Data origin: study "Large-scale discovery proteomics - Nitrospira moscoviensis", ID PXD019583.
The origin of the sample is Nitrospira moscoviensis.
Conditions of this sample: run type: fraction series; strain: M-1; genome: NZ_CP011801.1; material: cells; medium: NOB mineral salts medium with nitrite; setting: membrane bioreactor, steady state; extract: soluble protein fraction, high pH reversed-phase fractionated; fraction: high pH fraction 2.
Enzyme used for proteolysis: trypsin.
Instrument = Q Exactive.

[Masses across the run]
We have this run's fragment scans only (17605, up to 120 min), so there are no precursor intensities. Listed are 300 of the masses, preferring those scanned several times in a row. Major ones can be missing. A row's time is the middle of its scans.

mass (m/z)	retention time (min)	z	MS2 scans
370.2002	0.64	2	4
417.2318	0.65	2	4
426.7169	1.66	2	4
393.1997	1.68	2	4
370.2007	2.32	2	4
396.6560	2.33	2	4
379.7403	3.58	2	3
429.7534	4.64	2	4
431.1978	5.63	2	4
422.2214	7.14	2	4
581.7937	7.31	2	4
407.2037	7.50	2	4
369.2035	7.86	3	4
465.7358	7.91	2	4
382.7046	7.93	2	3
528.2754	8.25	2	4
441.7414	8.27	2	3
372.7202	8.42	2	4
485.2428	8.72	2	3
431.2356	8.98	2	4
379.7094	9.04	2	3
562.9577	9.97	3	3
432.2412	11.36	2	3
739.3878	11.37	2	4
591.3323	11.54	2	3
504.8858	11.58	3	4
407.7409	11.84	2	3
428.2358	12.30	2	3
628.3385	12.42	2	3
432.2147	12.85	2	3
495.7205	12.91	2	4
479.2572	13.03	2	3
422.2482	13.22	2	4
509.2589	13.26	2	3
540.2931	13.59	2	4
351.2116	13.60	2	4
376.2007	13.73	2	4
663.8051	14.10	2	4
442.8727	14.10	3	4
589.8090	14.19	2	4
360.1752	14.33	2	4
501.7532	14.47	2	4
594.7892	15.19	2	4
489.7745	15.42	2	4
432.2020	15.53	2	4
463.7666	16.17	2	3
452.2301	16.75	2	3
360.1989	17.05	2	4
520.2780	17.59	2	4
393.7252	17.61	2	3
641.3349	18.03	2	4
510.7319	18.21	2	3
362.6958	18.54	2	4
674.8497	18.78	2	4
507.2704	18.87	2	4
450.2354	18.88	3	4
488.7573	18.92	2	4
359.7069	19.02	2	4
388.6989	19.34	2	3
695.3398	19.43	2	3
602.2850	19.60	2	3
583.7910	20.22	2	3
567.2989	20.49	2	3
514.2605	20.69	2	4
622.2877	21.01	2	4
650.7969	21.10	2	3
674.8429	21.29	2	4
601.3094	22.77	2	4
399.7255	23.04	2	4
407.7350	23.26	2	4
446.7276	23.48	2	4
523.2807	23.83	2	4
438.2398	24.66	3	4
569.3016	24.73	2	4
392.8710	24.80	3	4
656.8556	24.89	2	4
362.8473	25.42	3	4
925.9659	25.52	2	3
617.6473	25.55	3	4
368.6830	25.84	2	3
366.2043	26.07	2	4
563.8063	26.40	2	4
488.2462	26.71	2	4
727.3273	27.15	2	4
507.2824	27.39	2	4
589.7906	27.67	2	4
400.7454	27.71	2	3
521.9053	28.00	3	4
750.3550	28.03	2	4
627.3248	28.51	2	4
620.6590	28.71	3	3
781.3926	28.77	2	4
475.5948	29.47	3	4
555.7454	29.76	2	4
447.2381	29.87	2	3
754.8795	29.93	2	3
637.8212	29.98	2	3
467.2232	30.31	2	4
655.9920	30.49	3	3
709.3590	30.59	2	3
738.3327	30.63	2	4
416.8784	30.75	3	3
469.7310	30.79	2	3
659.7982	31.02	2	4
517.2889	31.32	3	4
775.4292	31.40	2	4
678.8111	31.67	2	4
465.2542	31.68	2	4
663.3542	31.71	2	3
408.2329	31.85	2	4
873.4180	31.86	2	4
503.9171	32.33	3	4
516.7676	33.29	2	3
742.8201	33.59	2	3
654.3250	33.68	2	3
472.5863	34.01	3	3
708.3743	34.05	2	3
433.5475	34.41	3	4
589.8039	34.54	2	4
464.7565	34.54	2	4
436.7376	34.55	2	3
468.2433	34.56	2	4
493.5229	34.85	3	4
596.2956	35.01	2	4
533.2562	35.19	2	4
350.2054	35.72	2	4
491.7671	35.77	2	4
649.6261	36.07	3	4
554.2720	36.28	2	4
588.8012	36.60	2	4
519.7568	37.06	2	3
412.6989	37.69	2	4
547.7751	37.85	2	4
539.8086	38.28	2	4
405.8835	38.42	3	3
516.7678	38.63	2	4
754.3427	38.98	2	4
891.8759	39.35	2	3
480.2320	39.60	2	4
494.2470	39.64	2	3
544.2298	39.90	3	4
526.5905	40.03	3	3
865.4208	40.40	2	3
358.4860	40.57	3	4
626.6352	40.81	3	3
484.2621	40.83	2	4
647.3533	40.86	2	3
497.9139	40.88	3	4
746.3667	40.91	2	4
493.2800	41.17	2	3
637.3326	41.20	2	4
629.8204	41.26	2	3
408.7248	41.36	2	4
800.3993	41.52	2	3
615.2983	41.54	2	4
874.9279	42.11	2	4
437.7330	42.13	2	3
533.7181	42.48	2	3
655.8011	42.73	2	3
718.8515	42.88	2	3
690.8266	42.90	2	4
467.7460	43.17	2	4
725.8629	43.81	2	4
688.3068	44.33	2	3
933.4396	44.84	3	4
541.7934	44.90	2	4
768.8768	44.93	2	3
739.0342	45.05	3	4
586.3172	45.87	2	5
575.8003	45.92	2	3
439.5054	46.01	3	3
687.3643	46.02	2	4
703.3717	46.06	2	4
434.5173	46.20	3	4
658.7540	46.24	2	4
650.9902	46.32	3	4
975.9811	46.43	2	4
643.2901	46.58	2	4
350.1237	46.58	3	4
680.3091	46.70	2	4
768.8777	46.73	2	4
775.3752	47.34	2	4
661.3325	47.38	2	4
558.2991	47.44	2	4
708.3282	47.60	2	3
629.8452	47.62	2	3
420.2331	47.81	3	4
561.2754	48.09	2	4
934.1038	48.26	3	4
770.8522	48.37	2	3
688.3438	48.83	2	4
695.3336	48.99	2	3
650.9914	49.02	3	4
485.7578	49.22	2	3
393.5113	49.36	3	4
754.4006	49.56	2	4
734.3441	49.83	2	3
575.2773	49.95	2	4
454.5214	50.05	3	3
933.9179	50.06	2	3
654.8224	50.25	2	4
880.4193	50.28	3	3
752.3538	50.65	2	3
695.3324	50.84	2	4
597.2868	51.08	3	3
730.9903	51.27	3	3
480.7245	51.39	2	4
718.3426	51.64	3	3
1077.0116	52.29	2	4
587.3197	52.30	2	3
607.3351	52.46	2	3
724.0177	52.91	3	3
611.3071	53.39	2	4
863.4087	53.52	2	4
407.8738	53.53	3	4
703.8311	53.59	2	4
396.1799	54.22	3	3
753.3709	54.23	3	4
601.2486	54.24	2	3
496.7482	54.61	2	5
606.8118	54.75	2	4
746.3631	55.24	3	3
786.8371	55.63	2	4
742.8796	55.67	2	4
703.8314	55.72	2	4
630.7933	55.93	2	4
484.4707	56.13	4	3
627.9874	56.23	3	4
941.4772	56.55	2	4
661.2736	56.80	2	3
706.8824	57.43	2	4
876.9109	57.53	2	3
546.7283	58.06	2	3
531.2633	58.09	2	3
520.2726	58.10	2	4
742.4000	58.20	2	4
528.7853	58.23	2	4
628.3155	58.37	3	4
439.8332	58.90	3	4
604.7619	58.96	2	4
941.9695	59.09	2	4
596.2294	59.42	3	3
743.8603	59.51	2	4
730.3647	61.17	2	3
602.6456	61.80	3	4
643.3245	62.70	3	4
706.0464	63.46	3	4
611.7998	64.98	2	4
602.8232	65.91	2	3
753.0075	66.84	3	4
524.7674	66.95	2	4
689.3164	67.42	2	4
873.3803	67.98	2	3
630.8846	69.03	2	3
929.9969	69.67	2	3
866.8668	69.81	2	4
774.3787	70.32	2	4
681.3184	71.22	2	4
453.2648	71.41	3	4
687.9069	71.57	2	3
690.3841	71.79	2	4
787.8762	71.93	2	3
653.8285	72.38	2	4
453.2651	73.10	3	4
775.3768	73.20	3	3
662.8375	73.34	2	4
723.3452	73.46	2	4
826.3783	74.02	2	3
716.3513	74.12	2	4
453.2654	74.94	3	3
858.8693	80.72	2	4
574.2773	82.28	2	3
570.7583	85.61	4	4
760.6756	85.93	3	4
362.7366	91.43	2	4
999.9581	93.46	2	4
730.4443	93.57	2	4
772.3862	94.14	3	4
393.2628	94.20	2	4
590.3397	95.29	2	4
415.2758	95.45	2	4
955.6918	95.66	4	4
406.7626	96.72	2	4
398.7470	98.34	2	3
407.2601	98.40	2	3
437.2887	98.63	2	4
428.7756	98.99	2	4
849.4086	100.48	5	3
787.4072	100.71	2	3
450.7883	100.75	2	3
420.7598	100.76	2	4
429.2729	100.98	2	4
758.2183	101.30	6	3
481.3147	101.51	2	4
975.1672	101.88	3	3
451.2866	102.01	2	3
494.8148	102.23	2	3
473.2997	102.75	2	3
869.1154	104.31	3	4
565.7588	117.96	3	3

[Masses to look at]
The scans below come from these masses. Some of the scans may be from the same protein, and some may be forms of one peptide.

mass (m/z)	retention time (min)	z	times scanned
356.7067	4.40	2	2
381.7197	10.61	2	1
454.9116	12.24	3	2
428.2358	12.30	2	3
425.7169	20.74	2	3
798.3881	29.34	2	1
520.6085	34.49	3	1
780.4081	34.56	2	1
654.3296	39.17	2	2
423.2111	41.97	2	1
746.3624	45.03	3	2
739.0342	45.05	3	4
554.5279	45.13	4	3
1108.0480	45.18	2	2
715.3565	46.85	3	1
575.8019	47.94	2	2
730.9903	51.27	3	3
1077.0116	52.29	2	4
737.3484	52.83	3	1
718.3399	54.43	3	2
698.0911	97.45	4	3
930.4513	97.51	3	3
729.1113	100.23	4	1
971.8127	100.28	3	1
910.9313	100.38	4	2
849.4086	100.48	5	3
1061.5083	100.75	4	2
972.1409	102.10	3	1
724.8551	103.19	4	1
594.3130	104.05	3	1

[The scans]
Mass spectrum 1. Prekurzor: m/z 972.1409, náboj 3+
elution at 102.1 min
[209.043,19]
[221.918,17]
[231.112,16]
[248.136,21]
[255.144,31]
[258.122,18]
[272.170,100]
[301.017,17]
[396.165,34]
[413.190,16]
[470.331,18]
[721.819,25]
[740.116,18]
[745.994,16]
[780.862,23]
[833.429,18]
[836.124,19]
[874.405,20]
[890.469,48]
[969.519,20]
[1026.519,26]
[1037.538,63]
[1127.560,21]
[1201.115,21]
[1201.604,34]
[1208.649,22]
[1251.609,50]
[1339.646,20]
Fragment assignments: {"y(2) +PR": 272.170, "y(8)": 890.469, "y(9) +F": 1037.538, "y(18)(2+)": 1026.519, "y(20)(2+) +SN(+0.98)": 1127.560, "y(22)(2+) +TF": 1251.609, "b(3) +QFH": 413.190, "y(2)-NH3": 255.144, "b(2)-H2O": 258.122, "b(3)-NH3": 396.165, "a(2)": 248.136}
What it could be:
  QFHTFSN(+0.98)DRELTVMGLFGSFVVEPR (0.75)
  another sequence or form (0.25)
From: Plastocyanin-like domain-containing protein (NITMOv2_3660, A0A0K2GHG0), if the peptide is right

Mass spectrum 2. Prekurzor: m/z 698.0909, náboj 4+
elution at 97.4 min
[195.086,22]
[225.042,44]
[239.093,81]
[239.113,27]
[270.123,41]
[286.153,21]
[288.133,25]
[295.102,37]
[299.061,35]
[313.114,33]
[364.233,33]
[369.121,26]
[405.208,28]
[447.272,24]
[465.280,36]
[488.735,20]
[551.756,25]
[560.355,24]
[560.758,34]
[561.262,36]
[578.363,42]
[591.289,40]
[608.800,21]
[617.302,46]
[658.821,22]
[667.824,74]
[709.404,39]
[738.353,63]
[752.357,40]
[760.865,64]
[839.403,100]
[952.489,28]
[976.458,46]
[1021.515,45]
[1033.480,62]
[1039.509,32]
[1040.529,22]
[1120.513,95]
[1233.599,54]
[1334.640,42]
Fragment assignments: {"y(3) +TER": 405.208, "y(4) +W": 591.289, "y(5) +F": 738.353, "y(6) +T": 839.403, "y(7) +H": 976.458, "y(7)(2+)": 488.735, "y(8) +G": 1033.480, "y(9) +S": 1120.513, "y(9)(2+)": 560.758, "y(10) +L": 1233.599, "y(10)(2+)": 617.302, "y(11) +T": 1334.640, "y(11)(2+)": 667.824, "y(12)(2+) +W": 760.865, "b(3) +LLH": 364.233, "b(4) +T": 465.280, "b(5) +L": 578.363, "b(6) +M": 709.404, "b(8) +NE": 952.489, "y(2)-H2O": 286.153, "y(9)-H2O(2+)": 551.756, "y(11)-H2O(2+)": 658.821, "y(12)-NH3(2+)": 752.357, "b(4)-H2O": 447.272, "b(5)-H2O": 560.355, "b(9)-H2O": 1021.515, "int GH": 195.086, "int HT": 239.113, "int WT-H2O": 270.123, "int WT": 288.133, "y(9)(2+) iso1": 561.262}
What it could be:
  LLHTLMNESMVWTLSGHTFWTER (0.99)
From: Plastocyanin-like domain-containing protein (NITMOv2_3660, A0A0K2GHG0)

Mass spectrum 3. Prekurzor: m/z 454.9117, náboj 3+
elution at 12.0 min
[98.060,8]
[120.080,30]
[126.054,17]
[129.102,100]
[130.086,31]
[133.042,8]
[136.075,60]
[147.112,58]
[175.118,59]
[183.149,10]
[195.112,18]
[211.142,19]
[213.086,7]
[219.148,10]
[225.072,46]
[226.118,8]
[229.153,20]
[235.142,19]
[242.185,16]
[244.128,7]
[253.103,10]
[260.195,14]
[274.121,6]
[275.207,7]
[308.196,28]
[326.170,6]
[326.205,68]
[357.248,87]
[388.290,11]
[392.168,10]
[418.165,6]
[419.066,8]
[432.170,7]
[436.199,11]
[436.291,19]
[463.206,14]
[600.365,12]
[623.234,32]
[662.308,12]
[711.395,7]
Fragment assignments: {"y(1) +K": 147.112, "y(2) +K": 275.207, "y(3) +L": 388.290, "y(5) +PD": 600.365, "y(1)-H2O": 129.102, "y(1)-NH3": 130.086, "y(6)-NH3": 711.395, "a(2)": 235.142, "int PDL": 326.170, "Y immonium": 136.075}
What it could be:
  VYDKEQPDLKK (0.90)
From: Plastocyanin-like domain-containing protein (NITMOv2_3660, A0A0K2GHG0)

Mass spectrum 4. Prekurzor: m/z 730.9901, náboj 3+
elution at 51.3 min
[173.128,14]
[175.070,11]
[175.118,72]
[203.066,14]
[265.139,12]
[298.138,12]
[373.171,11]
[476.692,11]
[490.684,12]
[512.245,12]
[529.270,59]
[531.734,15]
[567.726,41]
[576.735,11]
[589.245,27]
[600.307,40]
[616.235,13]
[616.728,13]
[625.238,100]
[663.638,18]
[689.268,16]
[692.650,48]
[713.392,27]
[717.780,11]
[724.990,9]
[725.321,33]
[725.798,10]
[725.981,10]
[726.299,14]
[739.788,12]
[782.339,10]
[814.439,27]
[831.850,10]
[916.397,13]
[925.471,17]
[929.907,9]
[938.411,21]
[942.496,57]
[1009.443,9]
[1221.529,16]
Fragment assignments: {"y(1) +R": 175.118, "y(5)": 529.270, "y(5)(2+)": 265.139, "y(6) +A": 600.307, "y(7) +I": 713.392, "y(8) +T": 814.439, "y(9) +Q": 942.496, "y(19)(2+)": 938.411, "y(20)(3+) +L": 663.638, "y(21)(3+) +S": 692.650, "b(2) +DS": 203.066, "b(4) +LG": 373.171, "y(5)-NH3": 512.245, "y(9)-NH3": 925.471, "y(19)-NH3(2+)": 929.907, "b(3)-H2O": 298.138, "a(2)": 175.070, "precursor-H2O(3+)": 724.990, "precursor-NH3(3+)": 725.321}
What it could be:
  DSLGANVGNNPGDQTIAPGAER plus a calcium ion in place of two protons (+37.947 Da), site not determined (0.40)
  another sequence or form (0.60)
From: Plastocyanin-like domain-containing protein (NITMOv2_3660, A0A0K2GHG0), if the peptide is right

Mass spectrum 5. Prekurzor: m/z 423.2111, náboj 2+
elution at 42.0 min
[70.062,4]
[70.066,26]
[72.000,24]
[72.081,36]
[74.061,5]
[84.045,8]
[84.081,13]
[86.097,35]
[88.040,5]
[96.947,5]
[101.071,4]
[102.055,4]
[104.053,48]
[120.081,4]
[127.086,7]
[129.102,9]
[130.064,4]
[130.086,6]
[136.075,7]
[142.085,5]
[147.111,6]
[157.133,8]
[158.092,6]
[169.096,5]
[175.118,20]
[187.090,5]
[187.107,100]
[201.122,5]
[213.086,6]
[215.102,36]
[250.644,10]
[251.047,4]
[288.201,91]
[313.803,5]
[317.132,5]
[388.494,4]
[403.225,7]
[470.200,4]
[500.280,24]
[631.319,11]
Fragment assignments: {"y(1) +R": 175.118, "y(2) +L": 288.201, "y(3) +D": 403.225, "y(4) +P": 500.280, "y(4)(2+)": 250.644, "y(5) +M": 631.319, "b(2) +DV": 215.102, "y(1)-NH3": 158.092, "a(1)": 88.040, "a(2)": 187.107, "int PD": 213.086, "P immonium": 70.066, "V immonium": 72.081, "L/I immonium": 86.097, "M immonium": 104.053}
What it could be:
  DVMPDLR (0.98)
From: Plastocyanin-like domain-containing protein (NITMOv2_3660, A0A0K2GHG0)

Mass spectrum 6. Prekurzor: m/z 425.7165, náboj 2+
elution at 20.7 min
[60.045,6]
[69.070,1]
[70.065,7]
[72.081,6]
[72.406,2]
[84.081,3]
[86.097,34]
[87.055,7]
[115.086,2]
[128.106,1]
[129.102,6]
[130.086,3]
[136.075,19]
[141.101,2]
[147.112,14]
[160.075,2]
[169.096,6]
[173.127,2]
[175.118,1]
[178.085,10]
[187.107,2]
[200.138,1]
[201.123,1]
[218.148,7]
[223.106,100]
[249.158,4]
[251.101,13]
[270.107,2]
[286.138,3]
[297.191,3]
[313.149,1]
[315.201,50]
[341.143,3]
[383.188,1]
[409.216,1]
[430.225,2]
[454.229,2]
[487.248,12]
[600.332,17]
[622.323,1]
Fragment assignments: {"y(1) +K": 147.112, "y(2) +A": 218.148, "y(3) +P": 315.201, "y(4) +D": 430.225, "y(5) +G": 487.248, "y(6) +I": 600.332, "b(2) +SY": 251.101, "y(1)-H2O": 129.102, "y(1)-NH3": 130.086, "y(2)-H2O": 200.138, "y(2)-NH3": 201.123, "y(3)-H2O": 297.191, "a(1)": 60.045, "a(2)": 223.106, "int PA-CO": 141.101, "int PA": 169.096, "int GDP": 270.107, "int IGD": 286.138, "int GDPA": 341.143, "int IGDP": 383.188, "P immonium": 70.065, "K-NH3 immonium": 84.081, "L/I immonium": 86.097, "Y immonium": 136.075}
What it could be:
  SYIGDPAK (0.50)
  SYLGDPAK (0.50)
The I/L forms fit the peaks equally well.
From: Plastocyanin-like domain-containing protein (NITMOv2_3660, A0A0K2GHG0)

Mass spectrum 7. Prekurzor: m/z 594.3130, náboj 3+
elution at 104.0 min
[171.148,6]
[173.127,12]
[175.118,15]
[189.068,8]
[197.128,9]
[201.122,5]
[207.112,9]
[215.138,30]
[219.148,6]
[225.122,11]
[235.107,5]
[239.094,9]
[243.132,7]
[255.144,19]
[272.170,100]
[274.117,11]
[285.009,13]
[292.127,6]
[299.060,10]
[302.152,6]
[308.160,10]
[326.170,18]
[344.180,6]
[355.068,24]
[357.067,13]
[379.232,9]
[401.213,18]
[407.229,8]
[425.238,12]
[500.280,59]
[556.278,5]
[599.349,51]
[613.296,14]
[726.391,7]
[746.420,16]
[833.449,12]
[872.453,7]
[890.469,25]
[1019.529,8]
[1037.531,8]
Fragment assignments: {"y(1) +R": 175.118, "y(2) +P": 272.170, "y(3) +E": 401.213, "y(4) +V": 500.280, "y(5) +V": 599.349, "y(6) +F": 746.420, "y(7) +S": 833.449, "y(8) +G": 890.469, "y(9) +F": 1037.531, "b(2) +EL": 243.132, "b(3) +T": 344.180, "y(2)-NH3": 255.144, "y(8)-H2O": 872.453, "y(9)-H2O": 1019.529, "b(2)-H2O": 225.122, "b(3)-H2O": 326.170, "b(4)-H2O": 425.238, "b(5)-H2O": 556.278, "b(6)-H2O": 613.296, "a(2)": 215.138, "int TV-CO": 173.127, "int MG": 189.068, "int TV": 201.122, "int SF-CO": 207.112, "int SF": 235.107, "int FGS-H2O": 274.117, "int FGS": 292.127, "int MGL": 302.152}
What it could be:
  ELTVMGLFGSFVVEPR (0.99)
From: Plastocyanin-like domain-containing protein (NITMOv2_3660, A0A0K2GHG0)

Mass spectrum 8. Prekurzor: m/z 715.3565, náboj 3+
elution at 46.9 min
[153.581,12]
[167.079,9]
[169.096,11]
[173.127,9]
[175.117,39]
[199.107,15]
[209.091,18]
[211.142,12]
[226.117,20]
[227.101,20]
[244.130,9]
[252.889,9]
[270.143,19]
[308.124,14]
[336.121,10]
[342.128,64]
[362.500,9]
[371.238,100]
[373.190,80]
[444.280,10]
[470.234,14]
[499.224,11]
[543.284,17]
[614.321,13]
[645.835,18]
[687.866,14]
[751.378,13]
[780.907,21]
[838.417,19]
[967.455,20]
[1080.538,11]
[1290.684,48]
Fragment assignments: {"y(1) +R": 175.117, "y(3) +PV": 371.238, "y(5) +GD": 543.284, "y(6) +A": 614.321, "y(7) +H": 751.378, "y(8) +S": 838.417, "y(9) +E": 967.455, "y(10) +I": 1080.538, "y(12) +PI": 1290.684, "y(12)(2+)": 645.835, "b(2) +DK": 244.130, "b(4) +PE": 470.234, "y(13)-NH3(2+)": 687.866, "b(2)-H2O": 226.117, "b(2)-NH3": 227.101, "int PA": 169.096, "int TP": 199.107, "int PI": 211.142, "int PAT": 270.143, "int PED": 342.128}
What it could be:
  DKPEDPATPIIESHAGDPVR (0.99)
From: Plastocyanin-like domain-containing protein (NITMOv2_3660, A0A0K2GHG0)

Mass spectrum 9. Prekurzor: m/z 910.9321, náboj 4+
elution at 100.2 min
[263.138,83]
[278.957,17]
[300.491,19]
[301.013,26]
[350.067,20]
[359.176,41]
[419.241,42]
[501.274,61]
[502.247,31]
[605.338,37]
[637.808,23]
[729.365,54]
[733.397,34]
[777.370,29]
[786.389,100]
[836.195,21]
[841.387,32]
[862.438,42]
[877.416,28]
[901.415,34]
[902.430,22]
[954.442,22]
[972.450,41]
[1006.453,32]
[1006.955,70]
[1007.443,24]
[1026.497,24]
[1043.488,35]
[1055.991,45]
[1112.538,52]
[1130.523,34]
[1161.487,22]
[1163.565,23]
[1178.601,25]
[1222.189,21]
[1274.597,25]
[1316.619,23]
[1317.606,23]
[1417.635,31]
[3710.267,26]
Fragment assignments: {"y(2) +PF": 263.138, "y(3) +R": 419.241, "y(5) +SV": 605.338, "y(6) +Q": 733.397, "y(7) +E": 862.438, "y(9) +SY": 1112.538, "y(11) +GF": 1316.619, "b(12)(2+)": 777.370, "b(13)(2+) +Q": 841.387, "b(17)(2+)": 1006.453, "b(18)(2+) +V": 1055.991, "y(4)-NH3": 501.274, "b(17)(2+) iso1": 1006.955}
What it could be:
  INTHWHFLQFDNQASDGVITGFSYEQSVRPF (0.90)
From: Plastocyanin-like domain-containing protein (NITMOv2_3660, A0A0K2GHG0)

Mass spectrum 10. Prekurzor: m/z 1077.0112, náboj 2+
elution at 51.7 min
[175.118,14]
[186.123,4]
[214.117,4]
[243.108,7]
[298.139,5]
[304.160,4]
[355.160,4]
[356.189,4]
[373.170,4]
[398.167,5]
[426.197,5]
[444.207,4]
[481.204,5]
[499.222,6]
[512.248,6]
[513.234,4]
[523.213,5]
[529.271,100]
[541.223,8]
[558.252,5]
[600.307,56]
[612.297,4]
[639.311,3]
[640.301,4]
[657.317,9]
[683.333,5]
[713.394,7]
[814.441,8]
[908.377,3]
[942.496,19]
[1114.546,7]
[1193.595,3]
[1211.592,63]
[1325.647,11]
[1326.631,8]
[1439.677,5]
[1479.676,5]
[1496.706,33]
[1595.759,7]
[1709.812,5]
Fragment assignments: {"y(1) +R": 175.118, "y(2) +E": 304.160, "y(5) +PGA": 529.271, "y(6) +A": 600.307, "y(7) +I": 713.394, "y(8) +T": 814.441, "y(9) +Q": 942.496, "y(11) +GD": 1114.546, "y(12) +P": 1211.592, "y(13) +N": 1325.647, "y(14) +N": 1439.677, "y(15) +G": 1496.706, "y(16) +V": 1595.759, "y(17) +N": 1709.812, "b(4)": 373.170, "b(5) +A": 444.207, "b(6) +N": 558.252, "b(7) +V": 657.317, "y(5)-NH3": 512.248, "y(12)-H2O": 1193.595, "y(15)-NH3": 1479.676, "b(3)-H2O": 298.139, "b(4)-H2O": 355.160, "b(5)-H2O": 426.197, "b(6)-NH3": 541.223, "b(7)-H2O": 639.311, "int NV-CO": 186.123, "int NV": 214.117, "int GAN": 243.108, "int LGAN": 356.189, "int PGDQ": 398.167, "int PGDQTI": 612.297}
What it could be:
  DSLGANVGNNPGDQTIAPGAER (0.99)
From: Plastocyanin-like domain-containing protein (NITMOv2_3660, A0A0K2GHG0)

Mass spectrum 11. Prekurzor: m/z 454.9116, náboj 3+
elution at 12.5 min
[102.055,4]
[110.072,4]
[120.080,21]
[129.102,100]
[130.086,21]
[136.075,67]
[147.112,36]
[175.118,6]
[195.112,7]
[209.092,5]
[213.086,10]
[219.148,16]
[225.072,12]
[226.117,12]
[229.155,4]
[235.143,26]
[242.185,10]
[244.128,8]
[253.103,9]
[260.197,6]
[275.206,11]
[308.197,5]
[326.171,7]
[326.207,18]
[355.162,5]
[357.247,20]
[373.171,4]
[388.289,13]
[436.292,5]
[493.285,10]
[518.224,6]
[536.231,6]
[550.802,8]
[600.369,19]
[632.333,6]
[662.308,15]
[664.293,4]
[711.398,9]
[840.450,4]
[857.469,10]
Same precursor as scan 3 and at about the same time. Recurring here: that scan's y(1), y(2), y(3) and y(5).
Fragment assignments: {"y(1) +K": 147.112, "y(2) +K": 275.206, "y(3) +L": 388.289, "y(5) +PD": 600.369, "y(7) +EQ": 857.469, "y(8)(2+) +K": 493.285, "y(9)(2+) +D": 550.802, "y(10)(2+) +Y": 632.333, "y(1)-H2O": 129.102, "y(1)-NH3": 130.086, "y(6)-NH3": 711.398, "y(7)-NH3": 840.450, "a(2)": 235.143, "int PD": 213.086, "int QP": 226.117, "int LK": 242.185, "int DK": 244.128, "int PDL": 326.171, "int EQP": 355.162, "int DKE": 373.171, "int YDKE": 536.231, "E immonium": 102.055, "Y immonium": 136.075}
What it could be:
  VYDKEQPDLKK (0.99)
From: Plastocyanin-like domain-containing protein (NITMOv2_3660, A0A0K2GHG0)

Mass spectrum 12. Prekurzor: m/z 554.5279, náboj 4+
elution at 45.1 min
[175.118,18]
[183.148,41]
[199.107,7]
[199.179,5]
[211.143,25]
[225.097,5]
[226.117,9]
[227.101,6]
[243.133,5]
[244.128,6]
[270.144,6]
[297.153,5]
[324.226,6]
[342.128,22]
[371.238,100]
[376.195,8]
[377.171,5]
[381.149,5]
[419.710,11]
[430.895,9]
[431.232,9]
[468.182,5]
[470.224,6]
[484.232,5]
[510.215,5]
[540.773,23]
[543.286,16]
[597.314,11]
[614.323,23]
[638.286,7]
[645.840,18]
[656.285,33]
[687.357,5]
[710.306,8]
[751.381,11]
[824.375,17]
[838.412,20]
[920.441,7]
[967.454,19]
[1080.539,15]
Compared with scan 8, this peptide measures about 71.03 Da heavier. The peaks in common include that scan's y(3), y(5), y(6), y(7), y(8), y(9), y(10) and y(12)(2+).
Fragment assignments: {"y(1) +R": 175.118, "y(3) +PV": 371.238, "y(5) +GD": 543.286, "y(6) +A": 614.323, "y(7) +H": 751.381, "y(7)(2+)": 376.195, "y(8) +S": 838.412, "y(8)(2+)": 419.710, "y(9) +E": 967.454, "y(9)(2+)": 484.232, "y(10) +I": 1080.539, "y(10)(2+)": 540.773, "y(11)(2+) +I": 597.314, "y(12)(2+) +P": 645.840, "y(12)(3+)": 430.895, "b(6)": 656.285, "b(7)(2+) +P": 377.171, "b(8) +A": 824.375, "y(13)-H2O(2+)": 687.357, "b(3)-H2O": 297.153, "int PI-CO": 183.148, "int TP": 199.107, "int PI": 211.143, "int SH": 225.097, "int PE": 227.101, "int IE": 243.133, "int DK": 244.128, "int PAT": 270.144, "int PII": 324.226, "int PED": 342.128, "int HAGD": 381.149, "int DKPE": 470.224, "int PEDPA": 510.215, "y(12)(3+) iso1": 431.232}
What it could be:
  ADKPEDPATPIIESHAGDPVR (0.99)
From: Plastocyanin-like domain-containing protein (NITMOv2_3660, A0A0K2GHG0)

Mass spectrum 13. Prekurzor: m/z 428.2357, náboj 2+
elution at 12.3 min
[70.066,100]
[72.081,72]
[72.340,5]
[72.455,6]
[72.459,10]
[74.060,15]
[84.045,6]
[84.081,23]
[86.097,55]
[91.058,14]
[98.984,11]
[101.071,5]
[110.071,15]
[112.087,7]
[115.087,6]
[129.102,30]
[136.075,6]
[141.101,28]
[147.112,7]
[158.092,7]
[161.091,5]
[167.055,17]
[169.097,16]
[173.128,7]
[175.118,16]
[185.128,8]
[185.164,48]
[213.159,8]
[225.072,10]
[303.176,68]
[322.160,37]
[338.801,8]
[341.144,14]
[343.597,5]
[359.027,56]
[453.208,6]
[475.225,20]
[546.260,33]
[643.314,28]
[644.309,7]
Fragment assignments: {"y(1) +R": 175.118, "y(2) +Q": 303.176, "y(4) +GD": 475.225, "y(5) +A": 546.260, "y(6) +P": 643.314, "y(6)(2+)": 322.160, "b(2) +VL": 213.159, "y(1)-NH3": 158.092, "a(2)": 185.164, "int PA-CO": 141.101, "int PA": 169.097, "int PAGD": 341.144, "P immonium": 70.066, "V immonium": 72.081, "Q-NH3 immonium": 84.045, "L/I immonium": 86.097, "Q immonium": 101.071, "R-NH3 immonium": 112.087}
What it could be:
  VLPAGDQR (0.99)
From: Plastocyanin-like domain-containing protein (NITMOv2_3660, A0A0K2GHG0)

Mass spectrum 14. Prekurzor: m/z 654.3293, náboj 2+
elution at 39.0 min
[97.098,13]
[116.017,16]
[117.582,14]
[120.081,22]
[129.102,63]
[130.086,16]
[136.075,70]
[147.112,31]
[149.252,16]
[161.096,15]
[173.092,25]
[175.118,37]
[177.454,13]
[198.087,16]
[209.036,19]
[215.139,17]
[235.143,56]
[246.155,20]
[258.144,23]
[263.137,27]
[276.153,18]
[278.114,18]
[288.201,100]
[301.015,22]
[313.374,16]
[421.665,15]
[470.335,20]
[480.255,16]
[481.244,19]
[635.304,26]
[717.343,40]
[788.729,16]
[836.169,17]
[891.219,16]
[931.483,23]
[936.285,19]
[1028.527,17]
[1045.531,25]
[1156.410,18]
Fragment assignments: {"y(1) +R": 175.118, "y(2) +L": 288.201, "y(6)": 717.343, "y(8) +TI": 931.483, "y(9) +N": 1045.531, "b(2) +VY": 263.137, "a(2)": 235.143, "Y immonium": 136.075}
What it could be:
  VYNTIQ(+0.98)QGDLR (0.60)
  VYNTIQQ(+0.98)GDLR (0.40)
These differ only in where the modification sits.
From: Plastocyanin-like domain-containing protein (NITMOv2_3660, A0A0K2GHG0)

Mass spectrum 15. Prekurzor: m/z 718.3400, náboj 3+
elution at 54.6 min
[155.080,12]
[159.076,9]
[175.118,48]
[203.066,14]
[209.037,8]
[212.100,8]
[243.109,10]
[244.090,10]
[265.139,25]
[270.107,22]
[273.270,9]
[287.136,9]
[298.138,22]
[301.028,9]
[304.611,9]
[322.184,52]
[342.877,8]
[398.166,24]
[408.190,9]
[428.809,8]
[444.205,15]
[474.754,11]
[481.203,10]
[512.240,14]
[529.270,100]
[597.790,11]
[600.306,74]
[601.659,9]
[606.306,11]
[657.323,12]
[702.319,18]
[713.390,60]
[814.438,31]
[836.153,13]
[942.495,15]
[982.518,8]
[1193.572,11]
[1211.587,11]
The same neutral mass as scan 10, at another charge, but 3 min later. Recurring here: that scan's b(7), y(1), y(5), y(6), y(7), y(8), y(9) and y(12).
Fragment assignments: {"y(1) +R": 175.118, "y(5)": 529.270, "y(5)(2+)": 265.139, "y(6) +A": 600.306, "y(7) +I": 713.390, "y(8) +T": 814.438, "y(9) +Q": 942.495, "y(12) +PGD": 1211.587, "y(12)(2+)": 606.306, "b(2) +DS": 203.066, "b(5) +LGA": 444.205, "b(7) +NV": 657.323, "y(2)-NH3": 287.136, "y(5)-NH3": 512.240, "y(12)-NH3(2+)": 597.790, "b(3)-H2O": 298.138, "int PG": 155.080, "int NP": 212.100, "int GAN": 243.109, "int DQ": 244.090, "int PGD": 270.107, "int PGDQ": 398.166}
What it could be:
  DSLGANVGNNPGDQTIAPGAER (0.90)
From: Plastocyanin-like domain-containing protein (NITMOv2_3660, A0A0K2GHG0)

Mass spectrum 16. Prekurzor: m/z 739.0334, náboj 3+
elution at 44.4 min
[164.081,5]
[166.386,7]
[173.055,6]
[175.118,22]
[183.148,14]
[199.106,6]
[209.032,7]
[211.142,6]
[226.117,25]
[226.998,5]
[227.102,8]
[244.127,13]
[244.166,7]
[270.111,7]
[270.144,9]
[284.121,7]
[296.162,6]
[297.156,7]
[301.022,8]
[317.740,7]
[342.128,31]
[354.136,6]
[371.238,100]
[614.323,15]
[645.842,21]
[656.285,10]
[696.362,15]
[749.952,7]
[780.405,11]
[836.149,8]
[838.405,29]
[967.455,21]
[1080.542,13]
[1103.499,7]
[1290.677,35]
The same neutral mass as scan 12, at another charge. Shared peaks include scan 12's b(6), y(1), y(3), y(6), y(8), y(9), y(10) and y(12)(2+).
Fragment assignments: {"y(1) +R": 175.118, "y(3) +PV": 371.238, "y(6) +AGD": 614.323, "y(8) +SH": 838.405, "y(9) +E": 967.455, "y(10) +I": 1080.542, "y(12) +PI": 1290.677, "y(12)(2+)": 645.842, "y(13)(2+) +T": 696.362, "y(15)(2+) +PA": 780.405, "b(6)": 656.285, "b(3)-H2O": 297.156, "int GD": 173.055, "int PI-CO": 183.148, "int TP": 199.106, "int PI": 211.142, "int PE": 227.102, "int DK": 244.127, "int PAT": 270.144, "int DPA": 284.121, "int PED": 342.128, "int ESH": 354.136}
What it could be:
  ADKPEDPATPIIESHAGDPVR (0.90)
From: Plastocyanin-like domain-containing protein (NITMOv2_3660, A0A0K2GHG0)

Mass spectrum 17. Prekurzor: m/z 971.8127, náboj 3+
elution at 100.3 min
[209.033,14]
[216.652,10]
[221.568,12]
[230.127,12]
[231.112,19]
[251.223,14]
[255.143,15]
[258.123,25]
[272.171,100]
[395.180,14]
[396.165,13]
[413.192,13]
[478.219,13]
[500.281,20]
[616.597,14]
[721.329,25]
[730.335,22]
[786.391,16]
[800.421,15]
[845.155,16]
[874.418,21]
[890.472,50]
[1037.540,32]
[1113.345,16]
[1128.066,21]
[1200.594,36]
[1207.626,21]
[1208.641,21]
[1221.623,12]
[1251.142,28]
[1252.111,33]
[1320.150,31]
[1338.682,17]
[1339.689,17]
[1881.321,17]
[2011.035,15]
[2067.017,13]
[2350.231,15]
Relative to scan 7, the neutral mass is about 1132.50 Da heavier. The peaks in common include scan 7's y(2), y(4), y(8) and y(9).
Fragment assignments: {"y(2) +PR": 272.171, "y(4) +VE": 500.281, "y(8)": 890.472, "y(9) +F": 1037.540, "y(12) +MGL": 1338.682, "y(21)(2+)": 1200.594, "b(3) +QFH": 413.192, "y(2)-NH3": 255.143, "b(2)-H2O": 258.123, "b(3)-H2O": 395.180, "b(3)-NH3": 396.165, "b(6)-H2O": 730.335, "y(12) iso1": 1339.689}
What it could be:
  QFHTFSNDRELTVMGLFGSFVVEPR (0.90)
From: Plastocyanin-like domain-containing protein (NITMOv2_3660, A0A0K2GHG0)

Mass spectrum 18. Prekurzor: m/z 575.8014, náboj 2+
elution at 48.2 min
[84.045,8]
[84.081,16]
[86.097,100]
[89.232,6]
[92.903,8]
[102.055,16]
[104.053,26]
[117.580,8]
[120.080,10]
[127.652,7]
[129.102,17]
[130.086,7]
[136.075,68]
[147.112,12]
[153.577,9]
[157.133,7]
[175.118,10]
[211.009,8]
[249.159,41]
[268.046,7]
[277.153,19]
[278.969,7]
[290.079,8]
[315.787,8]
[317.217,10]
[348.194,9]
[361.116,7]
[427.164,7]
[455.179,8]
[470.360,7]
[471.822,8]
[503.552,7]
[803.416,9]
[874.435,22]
Fragment assignments: {"y(1) +K": 147.112, "y(3) +VA": 317.217, "y(7)": 803.416, "y(8) +A": 874.435, "b(2) +IY": 277.153, "b(3) +A": 348.194, "y(1)-H2O": 129.102, "y(1)-NH3": 130.086, "a(2)": 249.159, "E-H2O immonium": 84.045, "K-NH3 immonium": 84.081, "L/I immonium": 86.097, "E immonium": 102.055, "Y immonium": 136.075}
What it could be:
  IYALEEDVAK (0.90)
From: Plastocyanin-like domain-containing protein (NITMOv2_3660, A0A0K2GHG0)

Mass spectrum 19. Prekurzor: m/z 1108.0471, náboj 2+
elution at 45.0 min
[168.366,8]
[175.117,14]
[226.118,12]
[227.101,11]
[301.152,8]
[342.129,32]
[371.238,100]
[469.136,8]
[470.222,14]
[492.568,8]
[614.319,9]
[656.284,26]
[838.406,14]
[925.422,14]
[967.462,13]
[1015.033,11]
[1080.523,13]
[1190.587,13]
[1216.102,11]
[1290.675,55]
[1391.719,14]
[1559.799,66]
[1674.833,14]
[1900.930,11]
Same neutral mass as scan 16, at another charge. Recurring here: scan 16's b(6), y(1), y(3), y(6), y(8), y(9), y(10) and y(12).
Fragment assignments: {"y(1) +R": 175.117, "y(3) +PV": 371.238, "y(6) +AGD": 614.319, "y(8) +SH": 838.406, "y(9) +E": 967.462, "y(10) +I": 1080.523, "y(12) +PI": 1290.675, "y(13) +T": 1391.719, "y(15) +PA": 1559.799, "y(16) +D": 1674.833, "y(18) +PE": 1900.930, "y(19)(2+) +K": 1015.033, "b(6)": 656.284, "b(9) +PAT": 925.422, "int PE": 227.101, "int PED": 342.129, "int DKPE": 470.222}
What it could be:
  ADKPEDPATPIIESHAGDPVR (0.99)
From: Plastocyanin-like domain-containing protein (NITMOv2_3660, A0A0K2GHG0)

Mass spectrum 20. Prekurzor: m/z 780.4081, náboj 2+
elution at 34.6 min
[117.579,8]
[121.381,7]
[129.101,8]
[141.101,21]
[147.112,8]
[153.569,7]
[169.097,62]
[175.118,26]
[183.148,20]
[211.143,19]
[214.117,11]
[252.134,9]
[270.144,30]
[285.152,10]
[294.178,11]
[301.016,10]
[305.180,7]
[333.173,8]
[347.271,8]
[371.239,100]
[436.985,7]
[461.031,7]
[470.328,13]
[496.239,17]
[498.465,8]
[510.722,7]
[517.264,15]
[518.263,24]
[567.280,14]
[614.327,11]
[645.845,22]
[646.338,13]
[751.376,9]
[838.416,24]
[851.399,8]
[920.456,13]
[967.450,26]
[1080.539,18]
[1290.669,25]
Relative to scan 8, this peptide measures about 584.25 Da lighter. The peaks in common include scan 8's y(3), y(6), y(7), y(8), y(9), y(10), y(12) and y(12)(2+).
Fragment assignments: {"y(1) +R": 175.118, "y(3) +PV": 371.239, "y(6) +AGD": 614.327, "y(7) +H": 751.376, "y(8) +S": 838.416, "y(9) +E": 967.450, "y(10) +I": 1080.539, "y(12) +PI": 1290.669, "y(12)(2+)": 645.845, "b(2) +PA": 169.097, "b(3) +T": 270.144, "b(3)-H2O": 252.134, "a(2)": 141.101, "int PI-CO": 183.148, "int PI": 211.143}
What it could be:
  PATPIIESHAGDPVR (0.99)
From: Plastocyanin-like domain-containing protein (NITMOv2_3660, A0A0K2GHG0)

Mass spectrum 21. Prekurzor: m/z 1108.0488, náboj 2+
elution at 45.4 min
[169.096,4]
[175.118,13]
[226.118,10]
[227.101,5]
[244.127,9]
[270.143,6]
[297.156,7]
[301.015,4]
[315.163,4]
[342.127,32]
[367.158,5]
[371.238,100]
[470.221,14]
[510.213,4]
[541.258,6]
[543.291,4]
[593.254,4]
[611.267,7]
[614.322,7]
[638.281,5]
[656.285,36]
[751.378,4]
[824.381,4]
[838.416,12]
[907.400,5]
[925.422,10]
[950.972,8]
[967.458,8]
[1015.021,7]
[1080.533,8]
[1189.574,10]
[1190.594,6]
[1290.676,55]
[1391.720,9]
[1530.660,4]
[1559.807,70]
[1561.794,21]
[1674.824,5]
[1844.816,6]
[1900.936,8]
Same neutral mass as scan 12, at another charge and at about the same time. The peaks in common include that scan's y(1), y(3), y(5), y(6), y(7), y(8), y(9) and y(10).
Fragment assignments: {"y(1) +R": 175.118, "y(3) +PV": 371.238, "y(5) +GD": 543.291, "y(6) +A": 614.322, "y(7) +H": 751.378, "y(8) +S": 838.416, "y(9) +E": 967.458, "y(10) +I": 1080.533, "y(12) +PI": 1290.676, "y(13) +T": 1391.720, "y(15) +PA": 1559.807, "y(16) +D": 1674.824, "y(18) +PE": 1900.936, "y(18)(2+)": 950.972, "y(19)(2+) +K": 1015.021, "b(3) +ADK": 315.163, "b(5) +PE": 541.258, "b(6) +D": 656.285, "b(8) +PA": 824.381, "b(9) +T": 925.422, "b(3)-H2O": 297.156, "b(6)-H2O": 638.281, "b(9)-H2O": 907.400, "int PA": 169.096, "int PE": 227.101, "int DK": 244.127, "int PAT": 270.143, "int PED": 342.127, "int DKPE": 470.221, "int PEDPA": 510.213, "int PEDPAT": 611.267}
What it could be:
  ADKPEDPATPIIESHAGDPVR (0.99)
From: Plastocyanin-like domain-containing protein (NITMOv2_3660, A0A0K2GHG0)

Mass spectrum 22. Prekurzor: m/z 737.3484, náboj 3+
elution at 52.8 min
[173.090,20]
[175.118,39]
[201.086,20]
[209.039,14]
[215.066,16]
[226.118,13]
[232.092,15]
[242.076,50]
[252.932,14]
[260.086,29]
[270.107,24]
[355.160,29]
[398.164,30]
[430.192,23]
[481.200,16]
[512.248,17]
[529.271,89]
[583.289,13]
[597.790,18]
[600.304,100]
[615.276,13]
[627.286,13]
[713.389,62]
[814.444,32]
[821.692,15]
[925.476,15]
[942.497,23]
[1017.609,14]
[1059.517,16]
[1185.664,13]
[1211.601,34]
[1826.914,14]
Fragment assignments: {"y(1) +R": 175.118, "y(5)": 529.271, "y(6) +A": 600.304, "y(7) +I": 713.389, "y(8) +T": 814.444, "y(9) +Q": 942.497, "y(12) +PGD": 1211.601, "b(2) +(+57.02)-DS": 260.086, "b(4) +LG": 430.192, "b(6) +AN": 615.276, "y(5)-NH3": 512.248, "y(6)-NH3": 583.289, "y(9)-NH3": 925.476, "y(12)-NH3(2+)": 597.790, "b(2)-H2O": 242.076, "b(3)-H2O": 355.160, "a(2)": 232.092, "int AE-CO": 173.090, "int AE": 201.086, "int APG": 226.118, "int PGD": 270.107, "int PGDQ": 398.164}
What it could be:
  (+57.02)-DSLGANVGNNPGDQTIAPGAER (0.40)
  another sequence or form (0.60)
From: Plastocyanin-like domain-containing protein (NITMOv2_3660, A0A0K2GHG0), if the peptide is right

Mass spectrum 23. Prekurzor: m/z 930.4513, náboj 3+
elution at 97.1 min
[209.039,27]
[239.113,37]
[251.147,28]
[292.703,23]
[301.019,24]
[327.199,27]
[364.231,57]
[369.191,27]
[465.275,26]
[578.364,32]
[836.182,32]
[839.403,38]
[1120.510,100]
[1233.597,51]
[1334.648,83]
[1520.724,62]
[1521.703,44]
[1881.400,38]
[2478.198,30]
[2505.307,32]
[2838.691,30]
The same neutral mass as scan 2, at another charge and at about the same time. Recurring here: that scan's b(3), b(4), b(5), y(6), y(9), y(10) and y(11).
Fragment assignments: {"y(6)": 839.403, "y(9) +SGH": 1120.510, "y(10) +L": 1233.597, "y(11) +T": 1334.648, "y(12) +W": 1520.724, "b(3) +LLH": 364.231, "b(4) +T": 465.275, "b(5) +L": 578.364, "int HT": 239.113, "int LH": 251.147}
What it could be:
  LLHTLMNESMVWTLSGHTFWTER (0.90)
From: Plastocyanin-like domain-containing protein (NITMOv2_3660, A0A0K2GHG0)

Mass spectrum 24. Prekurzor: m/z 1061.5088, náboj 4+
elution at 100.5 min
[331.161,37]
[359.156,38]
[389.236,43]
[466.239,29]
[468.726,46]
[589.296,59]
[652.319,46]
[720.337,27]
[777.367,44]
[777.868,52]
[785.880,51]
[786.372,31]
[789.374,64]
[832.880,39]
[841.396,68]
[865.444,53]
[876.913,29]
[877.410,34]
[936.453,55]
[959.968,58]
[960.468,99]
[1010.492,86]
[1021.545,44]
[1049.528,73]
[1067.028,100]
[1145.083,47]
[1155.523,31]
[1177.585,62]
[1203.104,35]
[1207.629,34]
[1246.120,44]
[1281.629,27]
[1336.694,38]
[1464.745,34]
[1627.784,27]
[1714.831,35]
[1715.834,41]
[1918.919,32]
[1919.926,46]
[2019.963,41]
Against scan 9, this peptide measures about 602.31 Da heavier. The peaks in common include scan 9's b(12)(2+) and b(13)(2+). Shifted by that mass: scan 9's y(2) to 865.444 (y(7) here), y(3) to 1021.545 (y(8) here), y(5) to 1207.629 (y(10) here), y(7) to 1464.745 (y(12) here), y(9) to 1714.831 (y(14) here).
Fragment assignments: {"y(3) +LEK": 389.236, "y(7)": 865.444, "y(8) +R": 1021.545, "y(10) +SV": 1207.629, "y(12) +EQ": 1464.745, "y(13) +Y": 1627.784, "y(14) +S": 1714.831, "y(16) +GF": 1918.919, "y(16)(2+)": 959.968, "y(17) +T": 2019.963, "y(17)(2+)": 1010.492, "y(18)(2+) +I": 1067.028, "y(20)(2+) +GV": 1145.083, "y(22)(2+) +SD": 1246.120, "y(23)(2+) +A": 1281.629, "b(4)": 466.239, "b(5) +W": 652.319, "b(6) +H": 789.374, "b(7) +F": 936.453, "b(7)(2+)": 468.726, "b(8) +L": 1049.528, "b(9) +Q": 1177.585, "b(9)(2+)": 589.296, "b(11)(2+) +FD": 720.337, "b(12)(2+) +N": 777.367, "b(13)(2+) +Q": 841.396, "b(14)(2+) +A": 876.913, "b(13)-NH3(2+)": 832.880, "int SDGV": 359.156, "b(12)(2+) iso1": 777.868, "b(14)(2+) iso1": 877.410, "y(16)(2+) iso1": 960.468, "y(14) iso1": 1715.834, "y(16) iso1": 1919.926}
What it could be:
  INTHWHFLQFDNQASDGVITGFSYEQSVRPFTMLEK (0.99)
From: Plastocyanin-like domain-containing protein (NITMOv2_3660, A0A0K2GHG0)

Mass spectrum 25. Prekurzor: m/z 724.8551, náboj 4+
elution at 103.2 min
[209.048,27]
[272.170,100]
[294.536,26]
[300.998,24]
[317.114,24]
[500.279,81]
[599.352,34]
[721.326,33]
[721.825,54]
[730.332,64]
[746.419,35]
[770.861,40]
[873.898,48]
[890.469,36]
Compared with scan 17, the neutral mass is about 17.02 Da lighter. Shared peaks include that scan's y(2), y(4) and y(8).
Fragment assignments: {"y(2) +PR": 272.170, "y(4) +VE": 500.279, "y(5) +V": 599.352, "y(6) +F": 746.419, "y(8) +GS": 890.469, "b(12)(2+)": 730.332, "b(15)(2+) +VMG": 873.898, "b(12)-H2O(2+)": 721.326, "b(12)-NH3(2+)": 721.825, "b(13)-H2O(2+)": 770.861}
What it could be:
  (-17.03)-QFHTFSNDRELTVMGLFGSFVVEPR (0.90)
From: Plastocyanin-like domain-containing protein (NITMOv2_3660, A0A0K2GHG0)

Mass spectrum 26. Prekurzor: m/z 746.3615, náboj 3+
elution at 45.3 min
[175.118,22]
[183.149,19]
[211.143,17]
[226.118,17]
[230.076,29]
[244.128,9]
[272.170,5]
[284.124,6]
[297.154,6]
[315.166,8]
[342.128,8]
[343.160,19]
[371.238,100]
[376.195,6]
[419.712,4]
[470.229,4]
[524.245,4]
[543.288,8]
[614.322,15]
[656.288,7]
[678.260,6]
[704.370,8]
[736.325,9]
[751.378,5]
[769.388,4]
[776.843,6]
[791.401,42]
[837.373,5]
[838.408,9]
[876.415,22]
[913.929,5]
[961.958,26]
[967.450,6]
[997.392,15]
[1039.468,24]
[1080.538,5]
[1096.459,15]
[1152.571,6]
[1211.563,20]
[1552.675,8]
Relative to scan 21, this peptide measures about 21.98 Da heavier. Recurring here: scan 21's y(1), y(3), y(5), y(6), y(7), y(8), y(9) and y(10). Shifted by that mass, divided by the ion's charge: that scan's b(6) to 678.260, y(18)(2+) to 961.958.
Fragment assignments: {"y(1) +R": 175.118, "y(3) +PV": 371.238, "y(5) +GD": 543.288, "y(6) +A": 614.322, "y(7) +H": 751.378, "y(7)(2+)": 376.195, "y(8) +S": 838.408, "y(8)(2+)": 419.712, "y(9) +E": 967.450, "y(10) +I": 1080.538, "y(18)(2+)": 961.958, "b(3) +ADK": 315.166, "b(6) +PE(+21.98)D": 678.260, "b(17)(2+)": 876.415, "b(3)-H2O": 297.154, "int PI-CO": 183.149, "int PI": 211.143, "int DK": 244.128, "int DPA": 284.124}
What it could be:
  ADKPEDPATPIIESHAGDPVR + a sodium ion in place of a proton (+21.982 Da) (site open) (0.90)
From: Plastocyanin-like domain-containing protein (NITMOv2_3660, A0A0K2GHG0)

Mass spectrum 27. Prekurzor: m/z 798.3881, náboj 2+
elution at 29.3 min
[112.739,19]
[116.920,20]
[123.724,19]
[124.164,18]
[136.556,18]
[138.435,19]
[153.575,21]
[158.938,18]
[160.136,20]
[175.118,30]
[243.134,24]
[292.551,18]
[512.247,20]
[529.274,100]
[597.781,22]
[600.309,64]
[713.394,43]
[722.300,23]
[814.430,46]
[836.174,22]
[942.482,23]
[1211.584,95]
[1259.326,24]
Compared with scan 15, the neutral mass is about 557.24 Da lighter. Recurring here: that scan's y(1), y(5), y(6), y(7), y(8), y(9) and y(12).
Fragment assignments: {"y(1) +R": 175.118, "y(5)": 529.274, "y(6) +A": 600.309, "y(7) +I": 713.394, "y(8) +T": 814.430, "y(9) +Q": 942.482, "y(12) +PGD": 1211.584, "y(5)-NH3": 512.247, "y(12)-NH3(2+)": 597.781}
What it could be:
  VGNNPGDQTIAPGAER (0.90)
From: Plastocyanin-like domain-containing protein (NITMOv2_3660, A0A0K2GHG0)

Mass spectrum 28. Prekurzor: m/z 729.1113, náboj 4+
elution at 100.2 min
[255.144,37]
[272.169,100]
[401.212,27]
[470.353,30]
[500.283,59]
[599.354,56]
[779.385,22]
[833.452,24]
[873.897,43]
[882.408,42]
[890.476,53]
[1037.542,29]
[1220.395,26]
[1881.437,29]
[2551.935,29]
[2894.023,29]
The same neutral mass as scan 17, at another charge and at about the same time. The peaks in common include that scan's y(2), y(4), y(8) and y(9).
Fragment assignments: {"y(2) +PR": 272.169, "y(3) +E": 401.212, "y(4) +V": 500.283, "y(5) +V": 599.354, "y(7) +SF": 833.452, "y(8) +G": 890.476, "y(9) +F": 1037.542, "b(15)(2+)": 882.408, "y(2)-NH3": 255.144, "b(13)-H2O(2+)": 779.385, "b(15)-NH3(2+)": 873.897}
What it could be:
  QFHTFSNDRELTVMGLFGSFVVEPR (0.90)
From: Plastocyanin-like domain-containing protein (NITMOv2_3660, A0A0K2GHG0)

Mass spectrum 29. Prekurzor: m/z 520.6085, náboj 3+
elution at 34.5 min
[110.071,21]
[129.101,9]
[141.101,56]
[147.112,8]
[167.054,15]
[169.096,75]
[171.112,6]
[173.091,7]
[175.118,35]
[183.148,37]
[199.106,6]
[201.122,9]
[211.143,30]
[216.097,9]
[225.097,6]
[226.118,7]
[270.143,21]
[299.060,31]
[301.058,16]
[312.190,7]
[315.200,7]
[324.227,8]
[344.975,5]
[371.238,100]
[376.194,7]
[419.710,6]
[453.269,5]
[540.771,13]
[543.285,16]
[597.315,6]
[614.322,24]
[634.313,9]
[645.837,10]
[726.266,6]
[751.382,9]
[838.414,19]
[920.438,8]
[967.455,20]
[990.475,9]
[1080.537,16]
Same neutral mass as scan 20, at another charge and at about the same time. Recurring here: scan 20's y(1), y(3), y(6), y(7), y(8), y(9), y(10) and y(12)(2+).
Fragment assignments: {"y(1) +R": 175.118, "y(3) +PV": 371.238, "y(5) +GD": 543.285, "y(6) +A": 614.322, "y(7) +H": 751.382, "y(7)(2+)": 376.194, "y(8) +S": 838.414, "y(8)(2+)": 419.710, "y(9) +E": 967.455, "y(10) +I": 1080.537, "y(10)(2+)": 540.771, "y(11)(2+) +I": 597.315, "y(12)(2+) +P": 645.837, "b(2) +PA": 169.096, "b(3) +T": 270.143, "a(2)": 141.101, "int TP-CO": 171.112, "int AT": 173.091, "int PI-CO": 183.148, "int TP": 199.106, "int PI": 211.143, "int SH": 225.097, "int TPI": 312.190, "int PII": 324.227, "int PIIE": 453.269, "H immonium": 110.071}
What it could be:
  PATPIIESHAGDPVR (0.99)
From: Plastocyanin-like domain-containing protein (NITMOv2_3660, A0A0K2GHG0)

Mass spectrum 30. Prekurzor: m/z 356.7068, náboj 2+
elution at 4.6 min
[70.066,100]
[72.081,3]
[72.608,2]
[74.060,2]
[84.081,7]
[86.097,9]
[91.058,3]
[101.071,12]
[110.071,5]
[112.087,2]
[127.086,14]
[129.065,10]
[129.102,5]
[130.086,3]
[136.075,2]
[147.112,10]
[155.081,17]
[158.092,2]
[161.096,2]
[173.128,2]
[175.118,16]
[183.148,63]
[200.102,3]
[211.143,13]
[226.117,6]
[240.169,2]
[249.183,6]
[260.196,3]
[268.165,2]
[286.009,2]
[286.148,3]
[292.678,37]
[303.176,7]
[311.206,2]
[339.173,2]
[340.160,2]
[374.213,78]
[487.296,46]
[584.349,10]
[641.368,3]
Fragment assignments: {"y(1) +R": 175.118, "y(2) +Q": 303.176, "y(3) +A": 374.213, "y(4) +I": 487.296, "y(5) +P": 584.349, "y(5)(2+)": 292.678, "y(6) +G": 641.368, "b(2) +AG": 129.065, "b(3) +P": 226.117, "y(1)-NH3": 158.092, "y(2)-NH3": 286.148, "a(2)": 101.071, "int GP-CO": 127.086, "int GP": 155.081, "int PI-CO": 183.148, "int AQ": 200.102, "int PI": 211.143, "int GPI": 268.165, "P immonium": 70.066, "L/I immonium": 86.097, "R-NH3 immonium": 112.087}
What it could be:
  AGPIAQR (0.99)
From: Plastocyanin-like domain-containing protein (NITMOv2_3660, A0A0K2GHG0)

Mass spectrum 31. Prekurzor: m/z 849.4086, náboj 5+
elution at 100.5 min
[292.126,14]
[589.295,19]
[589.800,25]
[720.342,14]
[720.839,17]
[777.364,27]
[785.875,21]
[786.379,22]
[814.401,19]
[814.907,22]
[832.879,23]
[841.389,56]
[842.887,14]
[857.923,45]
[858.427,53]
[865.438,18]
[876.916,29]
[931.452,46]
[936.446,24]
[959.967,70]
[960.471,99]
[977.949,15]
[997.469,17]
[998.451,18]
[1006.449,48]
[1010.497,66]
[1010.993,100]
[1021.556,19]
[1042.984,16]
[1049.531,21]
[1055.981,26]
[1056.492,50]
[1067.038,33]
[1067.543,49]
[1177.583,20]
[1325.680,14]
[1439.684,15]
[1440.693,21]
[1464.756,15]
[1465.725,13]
Same neutral mass as scan 24, in a different charge state and at about the same time. The peaks in common include that scan's b(13)(2+), b(14)(2+), y(7), y(8), y(12), y(16)(2+), y(17)(2+) and y(18)(2+).
Fragment assignments: {"y(7)": 865.438, "y(8) +R": 1021.556, "y(12)": 1464.756, "y(13)(2+) +Y": 814.401, "y(14)(2+) +S": 857.923, "y(15)(2+) +F": 931.452, "y(16)(2+) +G": 959.967, "y(17)(2+) +T": 1010.497, "y(18)(2+) +I": 1067.038, "b(7)": 936.446, "b(8) +L": 1049.531, "b(9) +Q": 1177.583, "b(9)(2+)": 589.295, "b(11) +FD": 1439.684, "b(11)(2+)": 720.342, "b(12)(2+) +N": 777.364, "b(13)(2+) +Q": 841.389, "b(14)(2+) +A": 876.916, "b(16)(2+) +SD": 977.949, "b(17)(2+) +G": 1006.449, "b(18)(2+) +V": 1055.981, "b(13)-NH3(2+)": 832.879, "b(17)-H2O(2+)": 997.469, "int GFS": 292.126, "b(9)(2+) iso1": 589.800, "b(11)(2+) iso1": 720.839, "y(13)(2+) iso1": 814.907, "y(14)(2+) iso1": 858.427, "y(16)(2+) iso1": 960.471, "y(17)(2+) iso1": 1010.993, "b(18)(2+) iso1": 1056.492, "y(18)(2+) iso1": 1067.543, "b(11) iso1": 1440.693}
What it could be:
  INTHWHFLQFDNQASDGVITGFSYEQSVRPFTMLEK (0.99)
From: Plastocyanin-like domain-containing protein (NITMOv2_3660, A0A0K2GHG0)

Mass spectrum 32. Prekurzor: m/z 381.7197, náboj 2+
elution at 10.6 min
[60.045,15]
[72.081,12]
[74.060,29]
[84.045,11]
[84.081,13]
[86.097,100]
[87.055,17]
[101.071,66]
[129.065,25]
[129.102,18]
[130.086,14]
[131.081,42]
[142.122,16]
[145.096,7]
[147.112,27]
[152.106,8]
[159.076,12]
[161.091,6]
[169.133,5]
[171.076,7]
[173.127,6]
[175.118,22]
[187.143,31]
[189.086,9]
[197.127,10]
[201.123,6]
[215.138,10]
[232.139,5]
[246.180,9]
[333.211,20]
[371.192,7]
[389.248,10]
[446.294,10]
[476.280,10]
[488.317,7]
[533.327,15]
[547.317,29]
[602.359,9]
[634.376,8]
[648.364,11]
Fragment assignments: {"y(1) +K": 147.112, "y(2) +V": 246.180, "y(3) +S": 333.211, "y(4) +I": 446.294, "y(5) +S": 533.327, "y(6) +T": 634.376, "b(2) +GA": 129.065, "y(1)-H2O": 129.102, "y(1)-NH3": 130.086, "y(4)-NH3(2+)": 215.138, "a(2)": 101.071, "int TS-CO": 161.091, "int TS-H2O": 171.076, "int SI-CO": 173.127, "int TS": 189.086, "int SI": 201.123, "S immonium": 60.045, "V immonium": 72.081, "T immonium": 74.060, "K-NH3 immonium": 84.081, "L/I immonium": 86.097}
What it could be:
  GATSISVK (0.99)
From: Plastocyanin-like domain-containing protein (NITMOv2_3660, A0A0K2GHG0)

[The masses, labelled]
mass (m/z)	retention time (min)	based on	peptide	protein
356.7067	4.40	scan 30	AGPIAQR	Plastocyanin-like domain-containing protein (A0A0K2GHG0)
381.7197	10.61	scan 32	GATSISVK	Plastocyanin-like domain-containing protein (A0A0K2GHG0)
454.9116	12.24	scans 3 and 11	VYDKEQPDLKK	Plastocyanin-like domain-containing protein (A0A0K2GHG0)
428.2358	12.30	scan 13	VLPAGDQR	Plastocyanin-like domain-containing protein (A0A0K2GHG0)
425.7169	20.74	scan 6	SYIGDPAK (I or L uncertain)	Plastocyanin-like domain-containing protein (A0A0K2GHG0)
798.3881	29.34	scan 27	VGNNPGDQTIAPGAER	Plastocyanin-like domain-containing protein (A0A0K2GHG0)
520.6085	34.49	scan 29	PATPIIESHAGDPVR	Plastocyanin-like domain-containing protein (A0A0K2GHG0)
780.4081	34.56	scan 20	PATPIIESHAGDPVR	Plastocyanin-like domain-containing protein (A0A0K2GHG0)
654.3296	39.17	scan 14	VYNTIQ(+0.98)QGDLR (site uncertain)	Plastocyanin-like domain-containing protein (A0A0K2GHG0)
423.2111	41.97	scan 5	DVMPDLR	Plastocyanin-like domain-containing protein (A0A0K2GHG0)
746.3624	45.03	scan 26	ADKPEDPATPIIESHAGDPVR, carrying a sodium ion in place of a proton (+21.982 Da) at an undetermined site	Plastocyanin-like domain-containing protein (A0A0K2GHG0)
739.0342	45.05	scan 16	ADKPEDPATPIIESHAGDPVR	Plastocyanin-like domain-containing protein (A0A0K2GHG0)
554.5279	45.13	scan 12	ADKPEDPATPIIESHAGDPVR	Plastocyanin-like domain-containing protein (A0A0K2GHG0)
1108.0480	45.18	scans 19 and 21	ADKPEDPATPIIESHAGDPVR	Plastocyanin-like domain-containing protein (A0A0K2GHG0)
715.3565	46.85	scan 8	DKPEDPATPIIESHAGDPVR	Plastocyanin-like domain-containing protein (A0A0K2GHG0)
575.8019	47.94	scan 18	IYALEEDVAK	Plastocyanin-like domain-containing protein (A0A0K2GHG0)
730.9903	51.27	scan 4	DSLGANVGNNPGDQTIAPGAER and a calcium ion in place of two protons (+37.947 Da), position not fixed by the fragments (only a guess)	Plastocyanin-like domain-containing protein (A0A0K2GHG0), if the peptide is right
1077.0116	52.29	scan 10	DSLGANVGNNPGDQTIAPGAER	Plastocyanin-like domain-containing protein (A0A0K2GHG0)
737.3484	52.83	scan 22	(+57.02)-DSLGANVGNNPGDQTIAPGAER (only a guess)	Plastocyanin-like domain-containing protein (A0A0K2GHG0), if the peptide is right
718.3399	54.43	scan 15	DSLGANVGNNPGDQTIAPGAER	Plastocyanin-like domain-containing protein (A0A0K2GHG0)
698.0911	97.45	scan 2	LLHTLMNESMVWTLSGHTFWTER	Plastocyanin-like domain-containing protein (A0A0K2GHG0)
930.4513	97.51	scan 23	LLHTLMNESMVWTLSGHTFWTER	Plastocyanin-like domain-containing protein (A0A0K2GHG0)
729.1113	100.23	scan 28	QFHTFSNDRELTVMGLFGSFVVEPR	Plastocyanin-like domain-containing protein (A0A0K2GHG0)
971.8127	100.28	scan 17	QFHTFSNDRELTVMGLFGSFVVEPR	Plastocyanin-like domain-containing protein (A0A0K2GHG0)
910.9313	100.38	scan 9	INTHWHFLQFDNQASDGVITGFSYEQSVRPF	Plastocyanin-like domain-containing protein (A0A0K2GHG0)
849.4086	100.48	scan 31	INTHWHFLQFDNQASDGVITGFSYEQSVRPFTMLEK	Plastocyanin-like domain-containing protein (A0A0K2GHG0)
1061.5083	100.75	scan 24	INTHWHFLQFDNQASDGVITGFSYEQSVRPFTMLEK	Plastocyanin-like domain-containing protein (A0A0K2GHG0)
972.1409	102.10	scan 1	QFHTFSN(+0.98)DRELTVMGLFGSFVVEPR (uncertain)	Plastocyanin-like domain-containing protein (A0A0K2GHG0), if the peptide is right
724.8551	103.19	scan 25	(-17.03)-QFHTFSNDRELTVMGLFGSFVVEPR	Plastocyanin-like domain-containing protein (A0A0K2GHG0)
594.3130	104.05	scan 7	ELTVMGLFGSFVVEPR	Plastocyanin-like domain-containing protein (A0A0K2GHG0)

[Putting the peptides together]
- Scans 2, 3, 5, 6, 7, 8, 9, 10, 11, 12, 13, 14, 15, 16, 17, 18, 19, 20, 21, 23, 24, 25, 26, 27, 28, 29, 30, 31 and 32: 18 peptides of Plastocyanin-like domain-containing protein (NITMOv2_3660, A0A0K2GHG0). These scans cover residues 279-303, 420-427, 532-542, 544-550, 813-848, 869-876, 1073-1079, 1115-1137, 1193-1203, 1267-1276, 1322-1343, 1478-1498 and 1579-1586 of its 1614 residues. Scans 1, 4 and 22 may belong here too.